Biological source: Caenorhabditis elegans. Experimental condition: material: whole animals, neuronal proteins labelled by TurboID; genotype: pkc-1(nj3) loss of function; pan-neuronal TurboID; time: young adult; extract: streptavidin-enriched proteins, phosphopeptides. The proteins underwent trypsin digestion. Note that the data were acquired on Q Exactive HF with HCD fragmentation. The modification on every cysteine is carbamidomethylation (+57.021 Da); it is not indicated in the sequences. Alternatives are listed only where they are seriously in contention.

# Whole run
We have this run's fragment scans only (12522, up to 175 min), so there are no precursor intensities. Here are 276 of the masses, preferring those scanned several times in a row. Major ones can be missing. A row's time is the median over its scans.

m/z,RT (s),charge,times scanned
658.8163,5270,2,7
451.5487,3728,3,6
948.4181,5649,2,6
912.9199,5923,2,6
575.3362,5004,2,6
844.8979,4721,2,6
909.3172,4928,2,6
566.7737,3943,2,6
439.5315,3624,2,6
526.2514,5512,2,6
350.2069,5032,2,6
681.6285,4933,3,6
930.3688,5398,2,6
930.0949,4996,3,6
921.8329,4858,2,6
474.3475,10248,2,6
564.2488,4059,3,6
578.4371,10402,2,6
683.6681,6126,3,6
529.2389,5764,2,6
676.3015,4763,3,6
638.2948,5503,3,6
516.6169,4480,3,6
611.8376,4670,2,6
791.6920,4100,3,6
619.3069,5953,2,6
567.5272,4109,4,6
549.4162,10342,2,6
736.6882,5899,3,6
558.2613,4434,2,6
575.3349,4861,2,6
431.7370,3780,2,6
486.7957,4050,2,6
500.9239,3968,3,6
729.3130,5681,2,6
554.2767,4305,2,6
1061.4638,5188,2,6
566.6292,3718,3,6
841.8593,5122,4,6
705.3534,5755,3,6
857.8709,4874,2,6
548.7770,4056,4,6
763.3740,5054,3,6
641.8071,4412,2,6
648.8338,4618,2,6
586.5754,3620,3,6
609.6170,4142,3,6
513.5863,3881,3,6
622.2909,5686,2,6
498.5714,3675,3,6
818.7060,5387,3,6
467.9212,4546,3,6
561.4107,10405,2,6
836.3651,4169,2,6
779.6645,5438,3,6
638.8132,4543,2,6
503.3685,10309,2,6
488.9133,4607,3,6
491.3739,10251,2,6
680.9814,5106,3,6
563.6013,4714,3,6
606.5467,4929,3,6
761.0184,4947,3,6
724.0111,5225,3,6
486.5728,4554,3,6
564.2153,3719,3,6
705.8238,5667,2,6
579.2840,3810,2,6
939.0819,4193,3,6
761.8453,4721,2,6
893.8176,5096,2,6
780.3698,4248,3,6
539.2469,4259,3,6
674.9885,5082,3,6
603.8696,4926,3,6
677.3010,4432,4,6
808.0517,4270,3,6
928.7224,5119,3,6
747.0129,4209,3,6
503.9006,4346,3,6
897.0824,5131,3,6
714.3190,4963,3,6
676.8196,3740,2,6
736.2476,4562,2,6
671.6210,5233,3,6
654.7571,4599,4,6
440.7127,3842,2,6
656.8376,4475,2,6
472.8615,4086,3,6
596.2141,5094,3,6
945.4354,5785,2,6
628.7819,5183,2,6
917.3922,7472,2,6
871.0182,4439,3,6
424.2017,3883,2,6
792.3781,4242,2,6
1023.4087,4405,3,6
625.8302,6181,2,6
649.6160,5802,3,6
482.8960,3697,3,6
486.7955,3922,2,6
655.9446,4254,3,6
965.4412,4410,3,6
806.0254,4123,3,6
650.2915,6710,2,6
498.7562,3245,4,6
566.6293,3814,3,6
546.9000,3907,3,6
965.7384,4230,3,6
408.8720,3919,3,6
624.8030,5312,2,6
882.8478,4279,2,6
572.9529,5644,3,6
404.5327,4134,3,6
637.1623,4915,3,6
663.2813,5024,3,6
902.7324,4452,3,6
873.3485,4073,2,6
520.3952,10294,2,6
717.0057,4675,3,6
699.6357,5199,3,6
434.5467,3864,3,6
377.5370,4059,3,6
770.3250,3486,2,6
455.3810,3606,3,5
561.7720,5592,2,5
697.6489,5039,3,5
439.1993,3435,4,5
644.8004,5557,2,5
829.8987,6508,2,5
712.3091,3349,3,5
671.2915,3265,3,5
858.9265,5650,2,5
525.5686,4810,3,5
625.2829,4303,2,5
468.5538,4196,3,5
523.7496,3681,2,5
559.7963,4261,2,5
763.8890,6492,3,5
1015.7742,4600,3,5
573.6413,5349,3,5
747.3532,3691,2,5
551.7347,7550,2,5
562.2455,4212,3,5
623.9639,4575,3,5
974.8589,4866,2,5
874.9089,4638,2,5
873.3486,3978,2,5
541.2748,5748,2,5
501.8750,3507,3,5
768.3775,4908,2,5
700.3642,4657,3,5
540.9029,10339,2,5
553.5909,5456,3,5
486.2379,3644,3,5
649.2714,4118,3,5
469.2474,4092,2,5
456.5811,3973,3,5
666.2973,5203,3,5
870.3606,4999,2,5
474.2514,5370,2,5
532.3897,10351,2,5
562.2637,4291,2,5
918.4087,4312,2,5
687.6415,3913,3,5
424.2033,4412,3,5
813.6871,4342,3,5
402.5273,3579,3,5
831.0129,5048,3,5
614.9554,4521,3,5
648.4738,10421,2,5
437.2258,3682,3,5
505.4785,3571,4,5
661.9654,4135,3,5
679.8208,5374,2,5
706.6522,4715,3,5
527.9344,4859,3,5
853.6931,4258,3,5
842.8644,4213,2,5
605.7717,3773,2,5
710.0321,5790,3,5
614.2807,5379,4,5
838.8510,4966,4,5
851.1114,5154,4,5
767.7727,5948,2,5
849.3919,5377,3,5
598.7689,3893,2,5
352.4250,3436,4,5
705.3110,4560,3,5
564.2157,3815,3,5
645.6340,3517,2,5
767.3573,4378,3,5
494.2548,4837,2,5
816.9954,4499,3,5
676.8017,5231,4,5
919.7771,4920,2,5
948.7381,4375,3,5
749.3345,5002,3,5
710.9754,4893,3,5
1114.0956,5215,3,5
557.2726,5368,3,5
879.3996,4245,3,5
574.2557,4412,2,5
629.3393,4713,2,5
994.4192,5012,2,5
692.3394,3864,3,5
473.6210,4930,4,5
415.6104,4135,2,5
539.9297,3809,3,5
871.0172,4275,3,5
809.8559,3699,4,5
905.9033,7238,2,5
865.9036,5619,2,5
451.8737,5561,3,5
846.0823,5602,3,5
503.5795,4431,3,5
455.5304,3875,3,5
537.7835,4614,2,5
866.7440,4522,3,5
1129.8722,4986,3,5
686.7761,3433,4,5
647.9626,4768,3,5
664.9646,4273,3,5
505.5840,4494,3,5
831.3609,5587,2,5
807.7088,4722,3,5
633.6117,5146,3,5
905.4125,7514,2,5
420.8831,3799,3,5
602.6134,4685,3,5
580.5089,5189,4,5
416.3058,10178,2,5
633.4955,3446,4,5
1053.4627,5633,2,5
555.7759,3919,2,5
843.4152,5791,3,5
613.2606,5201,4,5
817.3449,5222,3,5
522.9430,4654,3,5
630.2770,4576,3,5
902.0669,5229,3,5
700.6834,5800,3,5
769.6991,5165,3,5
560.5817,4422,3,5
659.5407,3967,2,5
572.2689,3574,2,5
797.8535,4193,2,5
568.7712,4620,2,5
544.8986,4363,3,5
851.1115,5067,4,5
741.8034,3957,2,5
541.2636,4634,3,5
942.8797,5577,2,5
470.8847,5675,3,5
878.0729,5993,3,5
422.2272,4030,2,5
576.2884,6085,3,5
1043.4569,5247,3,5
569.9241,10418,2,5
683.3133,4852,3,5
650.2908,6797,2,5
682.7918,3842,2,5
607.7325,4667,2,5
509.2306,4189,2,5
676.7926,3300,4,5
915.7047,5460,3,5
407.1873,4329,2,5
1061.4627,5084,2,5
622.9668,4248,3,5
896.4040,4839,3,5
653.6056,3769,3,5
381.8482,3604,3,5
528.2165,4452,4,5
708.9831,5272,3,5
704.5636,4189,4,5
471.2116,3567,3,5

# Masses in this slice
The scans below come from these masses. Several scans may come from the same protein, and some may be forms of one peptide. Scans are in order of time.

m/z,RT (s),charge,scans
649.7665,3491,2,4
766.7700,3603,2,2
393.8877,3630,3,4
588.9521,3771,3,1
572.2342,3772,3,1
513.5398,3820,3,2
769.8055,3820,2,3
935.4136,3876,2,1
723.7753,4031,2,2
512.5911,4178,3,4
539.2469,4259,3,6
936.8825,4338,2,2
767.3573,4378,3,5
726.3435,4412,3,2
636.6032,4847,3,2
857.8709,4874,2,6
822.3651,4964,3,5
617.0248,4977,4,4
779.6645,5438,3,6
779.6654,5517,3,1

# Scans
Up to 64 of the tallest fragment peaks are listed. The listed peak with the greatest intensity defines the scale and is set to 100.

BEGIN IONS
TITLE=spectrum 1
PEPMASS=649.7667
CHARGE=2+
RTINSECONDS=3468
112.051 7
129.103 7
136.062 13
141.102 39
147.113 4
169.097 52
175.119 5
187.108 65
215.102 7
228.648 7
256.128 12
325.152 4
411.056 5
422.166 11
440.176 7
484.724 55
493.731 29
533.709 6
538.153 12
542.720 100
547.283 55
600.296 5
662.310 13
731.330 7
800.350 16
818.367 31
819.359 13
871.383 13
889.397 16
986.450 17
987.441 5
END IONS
Top candidate: DVPASS(ph)DPTSSR
Certainty: likely
Runners-up: DVPAS(ph)SDPTSSR, long shot
Same sequence; the site is what is uncertain.
Peak identities for the leading candidate:
175.119 → y1 +R
547.283 → y5
662.310 → y6 +D
542.720 → y10 2+
215.102 → b2 +DV
731.330 → y7-H3PO4
818.367 → y8-H3PO4
889.397 → y9-H3PO4
986.450 → y10-H3PO4
493.731 → y10-H3PO4 2+
533.709 → y10-H2O 2+
187.108 → a2
141.102 → internal PA-CO
169.097 → internal PA
256.128 → internal PAS
538.153 → internal PASS(ph)D

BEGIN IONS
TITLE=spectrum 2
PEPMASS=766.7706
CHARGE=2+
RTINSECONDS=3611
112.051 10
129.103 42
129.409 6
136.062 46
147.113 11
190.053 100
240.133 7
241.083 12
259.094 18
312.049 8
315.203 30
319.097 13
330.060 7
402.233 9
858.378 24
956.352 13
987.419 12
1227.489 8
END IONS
Top candidate: (ac)-M(ox)EEET(ph)DEESPAK
Certainty: toss-up
Runners-up: (ac)-M(ox)EEETDEES(ph)PAK, toss-up
Same sequence; the site is what is uncertain.
Peak identities for the leading candidate:
147.113 → y1 +K
315.203 → y3 +PA
402.233 → y4 +S
956.352 → y8
190.053 → b1 +(ac)-M(ox)
319.097 → b2 +E
129.103 → y1-H2O
858.378 → y8-H3PO4
987.419 → y9-H3PO4
241.083 → internal EE-H2O
259.094 → internal EE

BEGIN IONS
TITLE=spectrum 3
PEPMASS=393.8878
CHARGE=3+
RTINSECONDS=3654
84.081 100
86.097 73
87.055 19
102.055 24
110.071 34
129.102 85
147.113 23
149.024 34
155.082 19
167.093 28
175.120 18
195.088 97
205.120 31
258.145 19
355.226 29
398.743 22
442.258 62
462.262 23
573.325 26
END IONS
Top candidate: no reliable match

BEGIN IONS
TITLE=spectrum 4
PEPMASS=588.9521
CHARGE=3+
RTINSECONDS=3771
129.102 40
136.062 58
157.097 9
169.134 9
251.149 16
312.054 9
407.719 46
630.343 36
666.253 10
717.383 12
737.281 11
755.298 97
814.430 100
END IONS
Top candidate: KS(ph)SDVSAPVPSPEKEK
Certainty: toss-up
Runners-up: KSS(ph)DVSAPVPSPEKEK, long shot; KSSDVS(ph)APVPSPEKEK, long shot
Same sequence; the site is what is uncertain.
Peak identities for the leading candidate:
630.343 → y5
717.383 → y6 +S
814.430 → y7 +P
407.719 → y7 2+
755.298 → b7
129.102 → y1-H2O
666.253 → b6-H2O
737.281 → b7-H2O

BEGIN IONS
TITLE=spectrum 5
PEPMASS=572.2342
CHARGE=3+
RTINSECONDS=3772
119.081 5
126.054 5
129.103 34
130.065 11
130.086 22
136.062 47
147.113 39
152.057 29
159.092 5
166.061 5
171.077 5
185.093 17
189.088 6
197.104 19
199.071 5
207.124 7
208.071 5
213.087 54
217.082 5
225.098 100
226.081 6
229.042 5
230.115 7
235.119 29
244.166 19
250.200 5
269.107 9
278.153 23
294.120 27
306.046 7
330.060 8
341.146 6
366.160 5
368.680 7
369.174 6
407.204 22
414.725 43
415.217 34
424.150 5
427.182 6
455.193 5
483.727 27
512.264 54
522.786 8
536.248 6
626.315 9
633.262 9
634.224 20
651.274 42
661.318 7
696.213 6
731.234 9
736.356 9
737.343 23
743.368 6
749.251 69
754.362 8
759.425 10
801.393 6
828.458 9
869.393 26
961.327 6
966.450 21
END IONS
Top candidate: SHS(ph)LEDPDQNPHMK
Certainty: near certain
Runners-up: none
Peak identities:
147.113 → y1 +K
278.153 → y2 +M
415.217 → y3 +H
512.264 → y4 +P
626.315 → y5 +N
754.362 → y6 +Q
869.393 → y7 +D
966.450 → y8 +P
483.727 → y8 2+
225.098 → b2 +SH
634.224 → b5 +S(ph)LE
749.251 → b6 +D
961.327 → b8 +PD
129.103 → y1-H2O
130.086 → y1-NH3
737.343 → y6-NH3
369.174 → y6-NH3 2+
294.120 → b3-H3PO4
407.204 → b4-H3PO4
536.248 → b5-H3PO4
651.274 → b6-H3PO4
731.234 → b6-H2O
197.104 → a2
185.093 → internal DP-CO
207.124 → internal PH-CO
213.087 → internal DP
235.119 → internal PH
269.107 → internal HM
341.146 → internal PDQ
366.160 → internal PHM

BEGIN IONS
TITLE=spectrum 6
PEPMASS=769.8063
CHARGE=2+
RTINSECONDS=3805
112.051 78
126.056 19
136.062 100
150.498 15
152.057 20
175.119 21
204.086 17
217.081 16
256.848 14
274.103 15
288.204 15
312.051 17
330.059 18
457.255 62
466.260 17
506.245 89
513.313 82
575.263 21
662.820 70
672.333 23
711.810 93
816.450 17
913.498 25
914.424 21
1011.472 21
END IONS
Top candidate: TDGSS(ph)PPHS(ph)PQLR
Certainty: likely
Runners-up: TDGS(ph)SPPHS(ph)PQLR, long shot
Same sequence; the site is what is uncertain.
Peak identities for the leading candidate:
175.119 → y1 +R
288.204 → y2 +L
513.313 → y4 +PQ
914.424 → y7 +PHS(ph)
1011.472 → y8 +P
506.245 → y8 2+
217.081 → b2 +TD
274.103 → b3 +G
816.450 → y7-H3PO4
913.498 → y8-H3PO4
457.255 → y8-H3PO4 2+

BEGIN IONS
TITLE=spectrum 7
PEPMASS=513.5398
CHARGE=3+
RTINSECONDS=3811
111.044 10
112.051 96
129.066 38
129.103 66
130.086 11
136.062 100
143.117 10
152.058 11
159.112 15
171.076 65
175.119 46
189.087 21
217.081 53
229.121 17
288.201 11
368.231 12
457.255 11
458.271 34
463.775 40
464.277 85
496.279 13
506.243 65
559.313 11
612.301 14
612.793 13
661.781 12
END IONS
Top candidate: TDGSS(ph)PPHS(ph)PQLR
Certainty: likely
Runners-up: TDGS(ph)SPPHS(ph)PQLR, long shot
Same sequence; the site is what is uncertain.
Peak identities for the leading candidate:
175.119 → y1 +R
288.201 → y2 +L
506.243 → y8 2+
217.081 → b2 +TD
457.255 → y8-H3PO4 2+
189.087 → a2

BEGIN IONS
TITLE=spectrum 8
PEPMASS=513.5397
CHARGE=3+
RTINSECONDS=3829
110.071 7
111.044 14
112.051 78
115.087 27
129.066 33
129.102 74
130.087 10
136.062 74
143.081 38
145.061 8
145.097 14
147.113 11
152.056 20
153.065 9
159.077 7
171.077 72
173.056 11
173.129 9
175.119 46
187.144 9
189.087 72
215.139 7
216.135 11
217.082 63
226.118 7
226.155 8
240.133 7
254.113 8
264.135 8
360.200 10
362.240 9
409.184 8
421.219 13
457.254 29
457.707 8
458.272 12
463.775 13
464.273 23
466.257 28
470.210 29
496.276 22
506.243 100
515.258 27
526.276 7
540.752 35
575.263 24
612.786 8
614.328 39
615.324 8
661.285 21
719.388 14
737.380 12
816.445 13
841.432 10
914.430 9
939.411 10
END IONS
Top candidate: TDGSS(ph)PPHS(ph)PQLR
Certainty: very likely
Runners-up: none
Peak identities:
175.119 → y1 +R
409.184 → y6 2+
914.430 → y7 +P
457.707 → y7 2+
506.243 → y8 2+ +P
217.082 → b2 +TD
719.388 → y6-H3PO4
360.200 → y6-H3PO4 2+
816.445 → y7-H3PO4
457.254 → y8-H3PO4 2+
540.752 → y9-H3PO4 2+
612.786 → y11-H3PO4 2+
189.087 → a2
110.071 → imm. H

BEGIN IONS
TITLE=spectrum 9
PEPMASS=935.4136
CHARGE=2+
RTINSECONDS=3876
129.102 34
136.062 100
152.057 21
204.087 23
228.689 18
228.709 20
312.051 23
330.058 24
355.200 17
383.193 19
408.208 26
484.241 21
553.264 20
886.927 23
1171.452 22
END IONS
Top candidate: (pyro)-QSAITSKPGETS(ph)PDSSSK
Certainty: toss-up
Runners-up: (pyro)-QSAITSKPGET(ph)SPDSSSK, long shot; (pyro)-QSAITS(ph)KPGETSPDSSSK, long shot
Same sequence; the site is what is uncertain.
Peak identities for the leading candidate:
408.208 → y4
1171.452 → y11
383.193 → b4
484.241 → b5 +T
129.102 → y1-H2O
553.264 → b6-H2O
355.200 → a4

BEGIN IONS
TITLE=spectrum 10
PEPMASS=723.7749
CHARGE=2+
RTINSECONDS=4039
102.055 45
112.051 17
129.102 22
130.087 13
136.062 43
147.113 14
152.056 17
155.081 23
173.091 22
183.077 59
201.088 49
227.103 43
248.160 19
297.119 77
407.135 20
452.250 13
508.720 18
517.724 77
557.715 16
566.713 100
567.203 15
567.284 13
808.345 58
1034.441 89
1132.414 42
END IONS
Top candidate: EANPEGS(ph)DDGFTK
Certainty: near certain
Runners-up: none
Peak identities:
147.113 → y1 +K
248.160 → y2 +T
452.250 → y4 +GF
567.284 → y5 +D
1132.414 → y10
566.713 → y10 2+
201.088 → b2 +EA
129.102 → y1-H2O
130.087 → y1-NH3
808.345 → y8-H3PO4
1034.441 → y10-H3PO4
517.724 → y10-H3PO4 2+
557.715 → y10-H2O 2+
183.077 → b2-H2O
297.119 → b3-H2O
102.055 → a1
173.091 → a2
227.103 → internal PE

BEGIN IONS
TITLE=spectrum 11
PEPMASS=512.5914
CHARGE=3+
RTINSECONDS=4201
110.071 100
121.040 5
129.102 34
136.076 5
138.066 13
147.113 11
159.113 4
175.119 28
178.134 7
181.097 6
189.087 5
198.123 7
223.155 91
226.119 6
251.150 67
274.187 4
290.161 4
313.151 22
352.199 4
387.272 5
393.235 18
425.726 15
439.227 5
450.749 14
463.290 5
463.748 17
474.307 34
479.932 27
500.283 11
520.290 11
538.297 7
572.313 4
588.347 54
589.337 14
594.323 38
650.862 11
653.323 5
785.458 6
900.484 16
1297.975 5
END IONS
Top candidate: HITSVDS(ph)KNSLVR
Certainty: near certain
Runners-up: none
Peak identities:
175.119 → y1 +R
274.187 → y2 +V
387.272 → y3 +L
474.307 → y4 +S
588.347 → y5 +N
251.150 → b2 +HI
352.199 → b3 +T
439.227 → b4 +S
538.297 → b5 +V
653.323 → b6 +D
785.458 → y7-H3PO4
393.235 → y7-H3PO4 2+
900.484 → y8-H3PO4
450.749 → y8-H3PO4 2+
500.283 → y9-H3PO4 2+
594.323 → y11-H3PO4 2+
650.862 → y12-H3PO4 2+
520.290 → b5-H2O
425.726 → b8-H3PO4 2+
223.155 → a2
479.932 → precursor-H3PO4 3+
189.087 → internal TS
110.071 → imm. H

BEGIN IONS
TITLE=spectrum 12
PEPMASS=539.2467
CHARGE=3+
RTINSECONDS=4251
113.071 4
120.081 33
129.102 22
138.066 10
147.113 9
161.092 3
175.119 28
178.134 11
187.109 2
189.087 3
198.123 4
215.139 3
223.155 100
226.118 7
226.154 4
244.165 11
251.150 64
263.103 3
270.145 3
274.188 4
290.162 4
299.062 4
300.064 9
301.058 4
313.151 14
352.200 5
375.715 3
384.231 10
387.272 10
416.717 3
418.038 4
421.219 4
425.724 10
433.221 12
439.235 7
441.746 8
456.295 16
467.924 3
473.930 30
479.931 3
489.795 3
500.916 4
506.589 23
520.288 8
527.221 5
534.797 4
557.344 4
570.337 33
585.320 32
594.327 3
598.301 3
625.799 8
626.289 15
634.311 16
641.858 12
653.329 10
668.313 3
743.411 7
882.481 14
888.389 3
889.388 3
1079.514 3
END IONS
Compared with scan 11, this peptide measures about 79.97 Da heavier. Shared peaks include scan 11's b2, b3, b4, b6, y1, y2 and y3. Shifted by that mass: that scan's y5 to 668.313.
Top candidate: HITSVDS(ph)KNS(ph)LVR
Certainty: near certain
Runners-up: none
Peak identities:
175.119 → y1 +R
274.188 → y2 +V
387.272 → y3 +L
668.313 → y5 +NS(ph)
251.150 → b2 +HI
352.200 → b3 +T
439.235 → b4 +S
653.329 → b6 +VD
456.295 → y4-H3PO4
570.337 → y5-H3PO4
433.221 → y7-H3PO4 2+
634.311 → y11-H3PO4 2+
421.219 → b4-H2O
520.288 → b5-H2O
425.724 → b8-H3PO4 2+
223.155 → a2
506.589 → precursor-H3PO4 3+
161.092 → internal TS-CO
187.109 → internal SV
189.087 → internal TS
215.139 → internal IT

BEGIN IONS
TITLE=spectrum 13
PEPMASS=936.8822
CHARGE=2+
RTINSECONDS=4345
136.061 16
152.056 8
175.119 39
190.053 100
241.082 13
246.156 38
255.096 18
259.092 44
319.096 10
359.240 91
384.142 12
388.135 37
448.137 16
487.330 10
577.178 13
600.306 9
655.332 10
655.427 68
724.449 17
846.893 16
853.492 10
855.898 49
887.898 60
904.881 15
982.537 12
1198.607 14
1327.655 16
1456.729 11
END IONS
Top candidate: (ac)-M(ox)EEETDEES(ph)PAKIAR
Certainty: near certain
Runners-up: none
Peak identities:
175.119 → y1 +R
246.156 → y2 +A
359.240 → y3 +I
487.330 → y4 +K
655.427 → y6 +PA
190.053 → b1 +(ac)-M(ox)
319.096 → b2 +E
448.137 → b3 +E
577.178 → b4 +E
724.449 → y7-H3PO4
853.492 → y8-H3PO4
982.537 → y9-H3PO4
1198.607 → y11-H3PO4
1327.655 → y12-H3PO4
255.096 → b2-CH4SO
384.142 → b3-CH4SO
887.898 → precursor-H3PO4 2+
904.881 → precursor-CH4SO 2+
241.082 → internal EE-H2O
259.092 → internal EE
388.135 → internal EEE

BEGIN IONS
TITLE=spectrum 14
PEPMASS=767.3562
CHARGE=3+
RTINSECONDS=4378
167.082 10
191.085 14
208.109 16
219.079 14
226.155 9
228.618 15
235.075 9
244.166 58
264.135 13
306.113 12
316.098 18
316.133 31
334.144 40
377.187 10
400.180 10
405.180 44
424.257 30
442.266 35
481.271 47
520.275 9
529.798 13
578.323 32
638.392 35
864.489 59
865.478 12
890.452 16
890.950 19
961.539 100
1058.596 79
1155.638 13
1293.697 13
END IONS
Top candidate: VSM(ox)APSQSSSS(ph)PPPPEPVPTPK
Certainty: toss-up
Runners-up: VSM(ox)APSQS(ph)SSSPPPPEPVPTPK, long shot; VSM(ox)APSQSS(ph)SSPPPPEPVPTPK, long shot; VSM(ox)APSQSSS(ph)SPPPPEPVPTPK, long shot
Same sequence; the site is what is uncertain.
Peak identities for the leading candidate:
244.166 → y2 +PK
442.266 → y4 +PT
638.392 → y6 +PV
864.489 → y8 +PE
961.539 → y9 +P
481.271 → y9 2+
1058.596 → y10 +P
529.798 → y10 2+
1155.638 → y11 +P
578.323 → y11 2+
334.144 → b3 +VSM(ox)
405.180 → b4 +A
226.155 → y2-H2O
424.257 → y4-H2O
316.133 → b3-H2O
377.187 → a4
191.085 → internal M(ox)A-CO
219.079 → internal M(ox)A
235.075 → internal SM(ox)
306.113 → internal SM(ox)A
400.180 → internal PSQS
520.275 → internal PPEPV

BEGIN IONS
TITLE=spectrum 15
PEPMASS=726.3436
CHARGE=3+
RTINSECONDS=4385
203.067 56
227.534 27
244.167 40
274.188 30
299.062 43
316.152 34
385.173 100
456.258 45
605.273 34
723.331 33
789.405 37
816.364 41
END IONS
Top candidate: SDISVETANATSGKPNPPS(ph)PK
Certainty: very likely
Runners-up: none
Peak identities:
244.167 → y2 +PK
605.273 → y5 +PPS(ph)
816.364 → y7 +PN
203.067 → b2 +SD
316.152 → b3 +I
789.405 → y16-H3PO4 2+
385.173 → b4-H2O

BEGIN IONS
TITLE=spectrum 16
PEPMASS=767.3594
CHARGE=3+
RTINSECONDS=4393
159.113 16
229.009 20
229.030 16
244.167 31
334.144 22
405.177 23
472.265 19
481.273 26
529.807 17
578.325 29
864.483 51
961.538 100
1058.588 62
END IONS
Top candidate: VSM(ox)APSQSSSS(ph)PPPPEPVPTPK
Certainty: toss-up
Runners-up: VSM(ox)APSQSSS(ph)SPPPPEPVPTPK, long shot; VSM(ox)APSQS(ph)SSSPPPPEPVPTPK, long shot; VSM(ox)APSQSS(ph)SSPPPPEPVPTPK, long shot
Same sequence; the site is what is uncertain.
Peak identities for the leading candidate:
244.167 → y2 +PK
864.483 → y8
961.538 → y9 +P
481.273 → y9 2+
1058.588 → y10 +P
529.807 → y10 2+
578.325 → y11 2+ +P
334.144 → b3 +VSM(ox)
405.177 → b4 +A
472.265 → y9-H2O 2+
159.113 → a2

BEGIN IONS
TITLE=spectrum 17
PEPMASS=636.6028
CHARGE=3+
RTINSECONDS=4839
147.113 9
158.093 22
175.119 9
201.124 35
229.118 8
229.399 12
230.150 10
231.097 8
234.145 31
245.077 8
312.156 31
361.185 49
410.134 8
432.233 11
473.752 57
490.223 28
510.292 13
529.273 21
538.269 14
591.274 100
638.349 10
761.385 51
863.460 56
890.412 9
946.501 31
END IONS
Top candidate: TKS(ph)FTEDEEGLTEGER
Certainty: toss-up
Runners-up: TKSFT(ph)EDEEGLTEGER, long shot; T(ph)KSFTEDEEGLTEGER, long shot
Same sequence; the site is what is uncertain.
Peak identities for the leading candidate:
175.119 → y1 +R
361.185 → y3 +GE
490.223 → y4 +E
591.274 → y5 +T
761.385 → y7 +GL
890.412 → y8 +E
230.150 → b2 +TK
158.093 → y1-NH3
231.097 → internal TE
245.077 → internal ED

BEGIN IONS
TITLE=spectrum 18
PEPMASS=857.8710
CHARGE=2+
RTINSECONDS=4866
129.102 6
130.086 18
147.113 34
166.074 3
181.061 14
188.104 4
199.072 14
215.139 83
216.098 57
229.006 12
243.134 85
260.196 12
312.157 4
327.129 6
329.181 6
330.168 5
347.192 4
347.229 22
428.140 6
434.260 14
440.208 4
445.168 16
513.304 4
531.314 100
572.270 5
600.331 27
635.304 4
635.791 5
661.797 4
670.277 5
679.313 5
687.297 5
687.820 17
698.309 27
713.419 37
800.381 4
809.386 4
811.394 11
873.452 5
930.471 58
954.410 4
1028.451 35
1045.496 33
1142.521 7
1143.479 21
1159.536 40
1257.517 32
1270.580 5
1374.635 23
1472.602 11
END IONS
Top candidate: LESQNDGCLS(ph)PSSLK
Certainty: near certain
Runners-up: none
Peak identities:
147.113 → y1 +K
260.196 → y2 +L
347.229 → y3 +S
434.260 → y4 +S
531.314 → y5 +P
698.309 → y6 +S(ph)
811.394 → y7 +L
1028.451 → y9 +GC
1143.479 → y10 +D
1257.517 → y11 +N
1472.602 → y13 +SQ
243.134 → b2 +LE
330.168 → b3 +S
572.270 → b5 +QN
687.297 → b6 +D
129.102 → y1-H2O
130.086 → y1-NH3
513.304 → y5-H2O
600.331 → y6-H3PO4
713.419 → y7-H3PO4
873.452 → y8-H3PO4
954.410 → y8-NH3
930.471 → y9-H3PO4
1045.496 → y10-H3PO4
1159.536 → y11-H3PO4
1374.635 → y13-H3PO4
687.820 → y13-H3PO4 2+
312.157 → b3-H2O
440.208 → b4-H2O
670.277 → b6-NH3
215.139 → a2
188.104 → internal SQ-CO
216.098 → internal SQ
445.168 → internal SQND

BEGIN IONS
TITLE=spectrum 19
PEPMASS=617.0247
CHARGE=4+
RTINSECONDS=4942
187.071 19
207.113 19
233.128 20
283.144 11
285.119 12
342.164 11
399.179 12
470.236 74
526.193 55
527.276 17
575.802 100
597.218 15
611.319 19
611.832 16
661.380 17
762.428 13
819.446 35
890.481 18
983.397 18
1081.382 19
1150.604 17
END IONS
Top candidate: RTET(ph)PDDGEYAPYAGTGPGFRK
Certainty: likely
Runners-up: RT(ph)ETPDDGEYAPYAGTGPGFRK, long shot
Same sequence; the site is what is uncertain.
Peak identities for the leading candidate:
661.380 → y6
762.428 → y7 +T
819.446 → y8 +G
890.481 → y9 +A
527.276 → y10 2+ +Y
1150.604 → y11 +P
575.802 → y11 2+
611.319 → y12 2+ +A
1081.382 → b9
470.236 → b4-H3PO4
399.179 → b7-H3PO4 2+
983.397 → b9-H3PO4
187.071 → internal GE

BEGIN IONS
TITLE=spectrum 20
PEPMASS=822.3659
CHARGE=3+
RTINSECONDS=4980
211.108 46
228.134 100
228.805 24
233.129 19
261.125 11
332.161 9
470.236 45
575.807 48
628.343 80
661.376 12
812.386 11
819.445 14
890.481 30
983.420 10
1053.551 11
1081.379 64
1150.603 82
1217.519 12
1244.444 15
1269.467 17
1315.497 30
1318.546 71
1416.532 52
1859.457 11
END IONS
Top candidate: RTET(ph)PDDGEYAPYAGTGPGFRK
Certainty: likely
Runners-up: RT(ph)ETPDDGEYAPYAGTGPGFRK, long shot
Same sequence; the site is what is uncertain.
Peak identities for the leading candidate:
661.376 → y6
819.445 → y8 +GT
890.481 → y9 +A
1053.551 → y10 +Y
1150.603 → y11 +P
575.807 → y11 2+
1081.379 → b9
1244.444 → b10 +Y
470.236 → b4-H3PO4
233.129 → internal PY-CO
261.125 → internal PY
332.161 → internal YAP

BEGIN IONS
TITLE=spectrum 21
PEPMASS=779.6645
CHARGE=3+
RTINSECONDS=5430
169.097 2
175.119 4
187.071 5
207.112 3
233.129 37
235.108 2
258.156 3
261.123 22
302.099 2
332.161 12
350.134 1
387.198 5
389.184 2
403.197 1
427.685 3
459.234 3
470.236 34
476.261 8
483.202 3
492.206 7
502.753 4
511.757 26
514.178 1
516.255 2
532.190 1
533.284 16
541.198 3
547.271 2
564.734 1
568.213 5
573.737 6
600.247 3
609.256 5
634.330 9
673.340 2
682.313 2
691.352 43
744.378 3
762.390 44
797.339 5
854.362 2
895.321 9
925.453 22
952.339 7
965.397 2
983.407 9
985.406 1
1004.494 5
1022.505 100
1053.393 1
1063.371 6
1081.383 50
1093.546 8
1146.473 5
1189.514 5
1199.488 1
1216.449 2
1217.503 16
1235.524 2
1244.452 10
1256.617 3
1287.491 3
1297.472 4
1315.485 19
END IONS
Top candidate: RTET(ph)PDDGEYAPYAGTGPGFR
Certainty: near certain
Runners-up: none
Peak identities:
175.119 → y1 +R
476.261 → y4 +PGF
533.284 → y5 +G
634.330 → y6 +T
691.352 → y7 +G
762.390 → y8 +A
925.453 → y9 +Y
1022.505 → y10 +P
511.757 → y10 2+
1093.546 → y11 +A
547.271 → y11 2+
1256.617 → y12 +Y
258.156 → b2 +RT
387.198 → b3 +E
568.213 → b4 +T(ph)
895.321 → b7 +PDD
952.339 → b8 +G
1081.383 → b9 +E
541.198 → b9 2+
1244.452 → b10 +Y
1315.485 → b11 +A
459.234 → y4-NH3
516.255 → y5-NH3
673.340 → y7-H2O
744.378 → y8-H2O
1004.494 → y10-H2O
502.753 → y10-H2O 2+
470.236 → b4-H3PO4
682.313 → b6-H3PO4
797.339 → b7-H3PO4
854.362 → b8-H3PO4
427.685 → b8-H3PO4 2+
983.407 → b9-H3PO4
1063.371 → b9-H2O
492.206 → b9-H3PO4 2+
532.190 → b9-H2O 2+
1146.473 → b10-H3PO4
573.737 → b10-H3PO4 2+
1217.503 → b11-H3PO4
1297.472 → b11-H2O
609.256 → b11-H3PO4 2+
1053.393 → a9
1216.449 → a10
1287.491 → a11
169.097 → internal AP
187.071 → internal GE
207.112 → internal YA-CO
233.129 → internal PY-CO
235.108 → internal YA
261.123 → internal PY
302.099 → internal DGE
332.161 → internal YAP
350.134 → internal GEY
389.184 → internal PYAG
403.197 → internal APYA
514.178 → internal PDDGE

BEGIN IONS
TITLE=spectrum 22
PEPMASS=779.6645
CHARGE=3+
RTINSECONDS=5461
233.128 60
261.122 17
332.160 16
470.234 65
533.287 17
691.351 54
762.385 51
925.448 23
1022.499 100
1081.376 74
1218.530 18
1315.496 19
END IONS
The same precursor as scan 21. Recurring here: scan 21's b9, y5, y7, y8, y9 and y10.
Top candidate: RTET(ph)PDDGEYAPYAGTGPGFR
Certainty: likely
Runners-up: RT(ph)ETPDDGEYAPYAGTGPGFR, long shot
Same sequence; the site is what is uncertain.
Peak identities for the leading candidate:
533.287 → y5
691.351 → y7 +GT
762.385 → y8 +A
925.448 → y9 +Y
1022.499 → y10 +P
1081.376 → b9
470.234 → b4-H3PO4
233.128 → internal PY-CO
261.122 → internal PY
332.160 → internal YAP

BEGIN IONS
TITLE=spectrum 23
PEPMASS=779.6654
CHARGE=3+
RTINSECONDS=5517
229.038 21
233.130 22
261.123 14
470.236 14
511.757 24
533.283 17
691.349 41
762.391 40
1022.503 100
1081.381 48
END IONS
Same precursor as scan 21. The peaks in common include scan 21's b9, y5, y7, y8, y10 and y10 2+.
Top candidate: RTET(ph)PDDGEYAPYAGTGPGFR
Certainty: likely
Runners-up: RT(ph)ETPDDGEYAPYAGTGPGFR, long shot
Same sequence; the site is what is uncertain.
Peak identities for the leading candidate:
533.283 → y5
691.349 → y7 +GT
762.391 → y8 +A
1022.503 → y10 +PY
511.757 → y10 2+
1081.381 → b9
470.236 → b4-H3PO4
233.130 → internal PY-CO
261.123 → internal PY

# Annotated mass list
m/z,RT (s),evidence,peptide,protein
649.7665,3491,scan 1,DVPASS(ph)DPTSSR (site uncertain),abts-1
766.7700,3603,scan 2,(ac)-M(ox)EEET(ph)DEESPAK (site uncertain),abts-1
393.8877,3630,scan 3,unknown,-
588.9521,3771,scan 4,KS(ph)SDVSAPVPSPEKEK (site uncertain),sumv-1
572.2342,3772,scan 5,SHS(ph)LEDPDQNPHMK,PH domain-containing protein (A0A0K3AR51)
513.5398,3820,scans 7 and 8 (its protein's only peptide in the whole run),TDGSS(ph)PPHS(ph)PQLR,pacs-1 (rests on one peptide)
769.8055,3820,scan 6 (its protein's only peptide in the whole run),TDGSS(ph)PPHS(ph)PQLR (site uncertain),pacs-1 (rests on one peptide)
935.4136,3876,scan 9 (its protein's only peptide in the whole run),(pyro)-QSAITSKPGETS(ph)PDSSSK (only a guess),"spat-3, if the peptide is right (rests on one peptide)"
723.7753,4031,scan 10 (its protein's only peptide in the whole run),EANPEGS(ph)DDGFTK,RNA exonuclease 4 (Q9XXI3) (rests on one peptide)
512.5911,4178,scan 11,HITSVDS(ph)KNSLVR,abts-1
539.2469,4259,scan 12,HITSVDS(ph)KNS(ph)LVR,abts-1
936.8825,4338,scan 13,(ac)-M(ox)EEETDEES(ph)PAKIAR,abts-1
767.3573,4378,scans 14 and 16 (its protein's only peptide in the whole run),VSM(ox)APSQSSSS(ph)PPPPEPVPTPK (only a guess),"pod-1, if the peptide is right (rests on one peptide)"
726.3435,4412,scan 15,SDISVETANATSGKPNPPS(ph)PK,dab-1
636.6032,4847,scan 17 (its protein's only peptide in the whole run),TKS(ph)FTEDEEGLTEGER (site uncertain),tnt-3 (rests on one peptide)
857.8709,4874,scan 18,LESQNDGCLS(ph)PSSLK,ampd-1
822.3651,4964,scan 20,RTET(ph)PDDGEYAPYAGTGPGFRK (site uncertain),cab-1
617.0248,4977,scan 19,RTET(ph)PDDGEYAPYAGTGPGFRK (site uncertain),cab-1
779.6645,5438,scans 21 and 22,RTET(ph)PDDGEYAPYAGTGPGFR,cab-1
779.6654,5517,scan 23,RTET(ph)PDDGEYAPYAGTGPGFR (site uncertain),cab-1

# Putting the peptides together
- Scans 1, 2, 11, 12 and 13: 4 peptides of Anion exchange protein (abts-1, B3WFV9). These scans cover residues 1-15 and 1138-1162 of its 1215 residues.
- Scans 19, 20, 21, 22 and 23: 2 peptides of Protein cab-1 (cab-1, Q93249). These scans cover residues 329-350 of its 425 residues.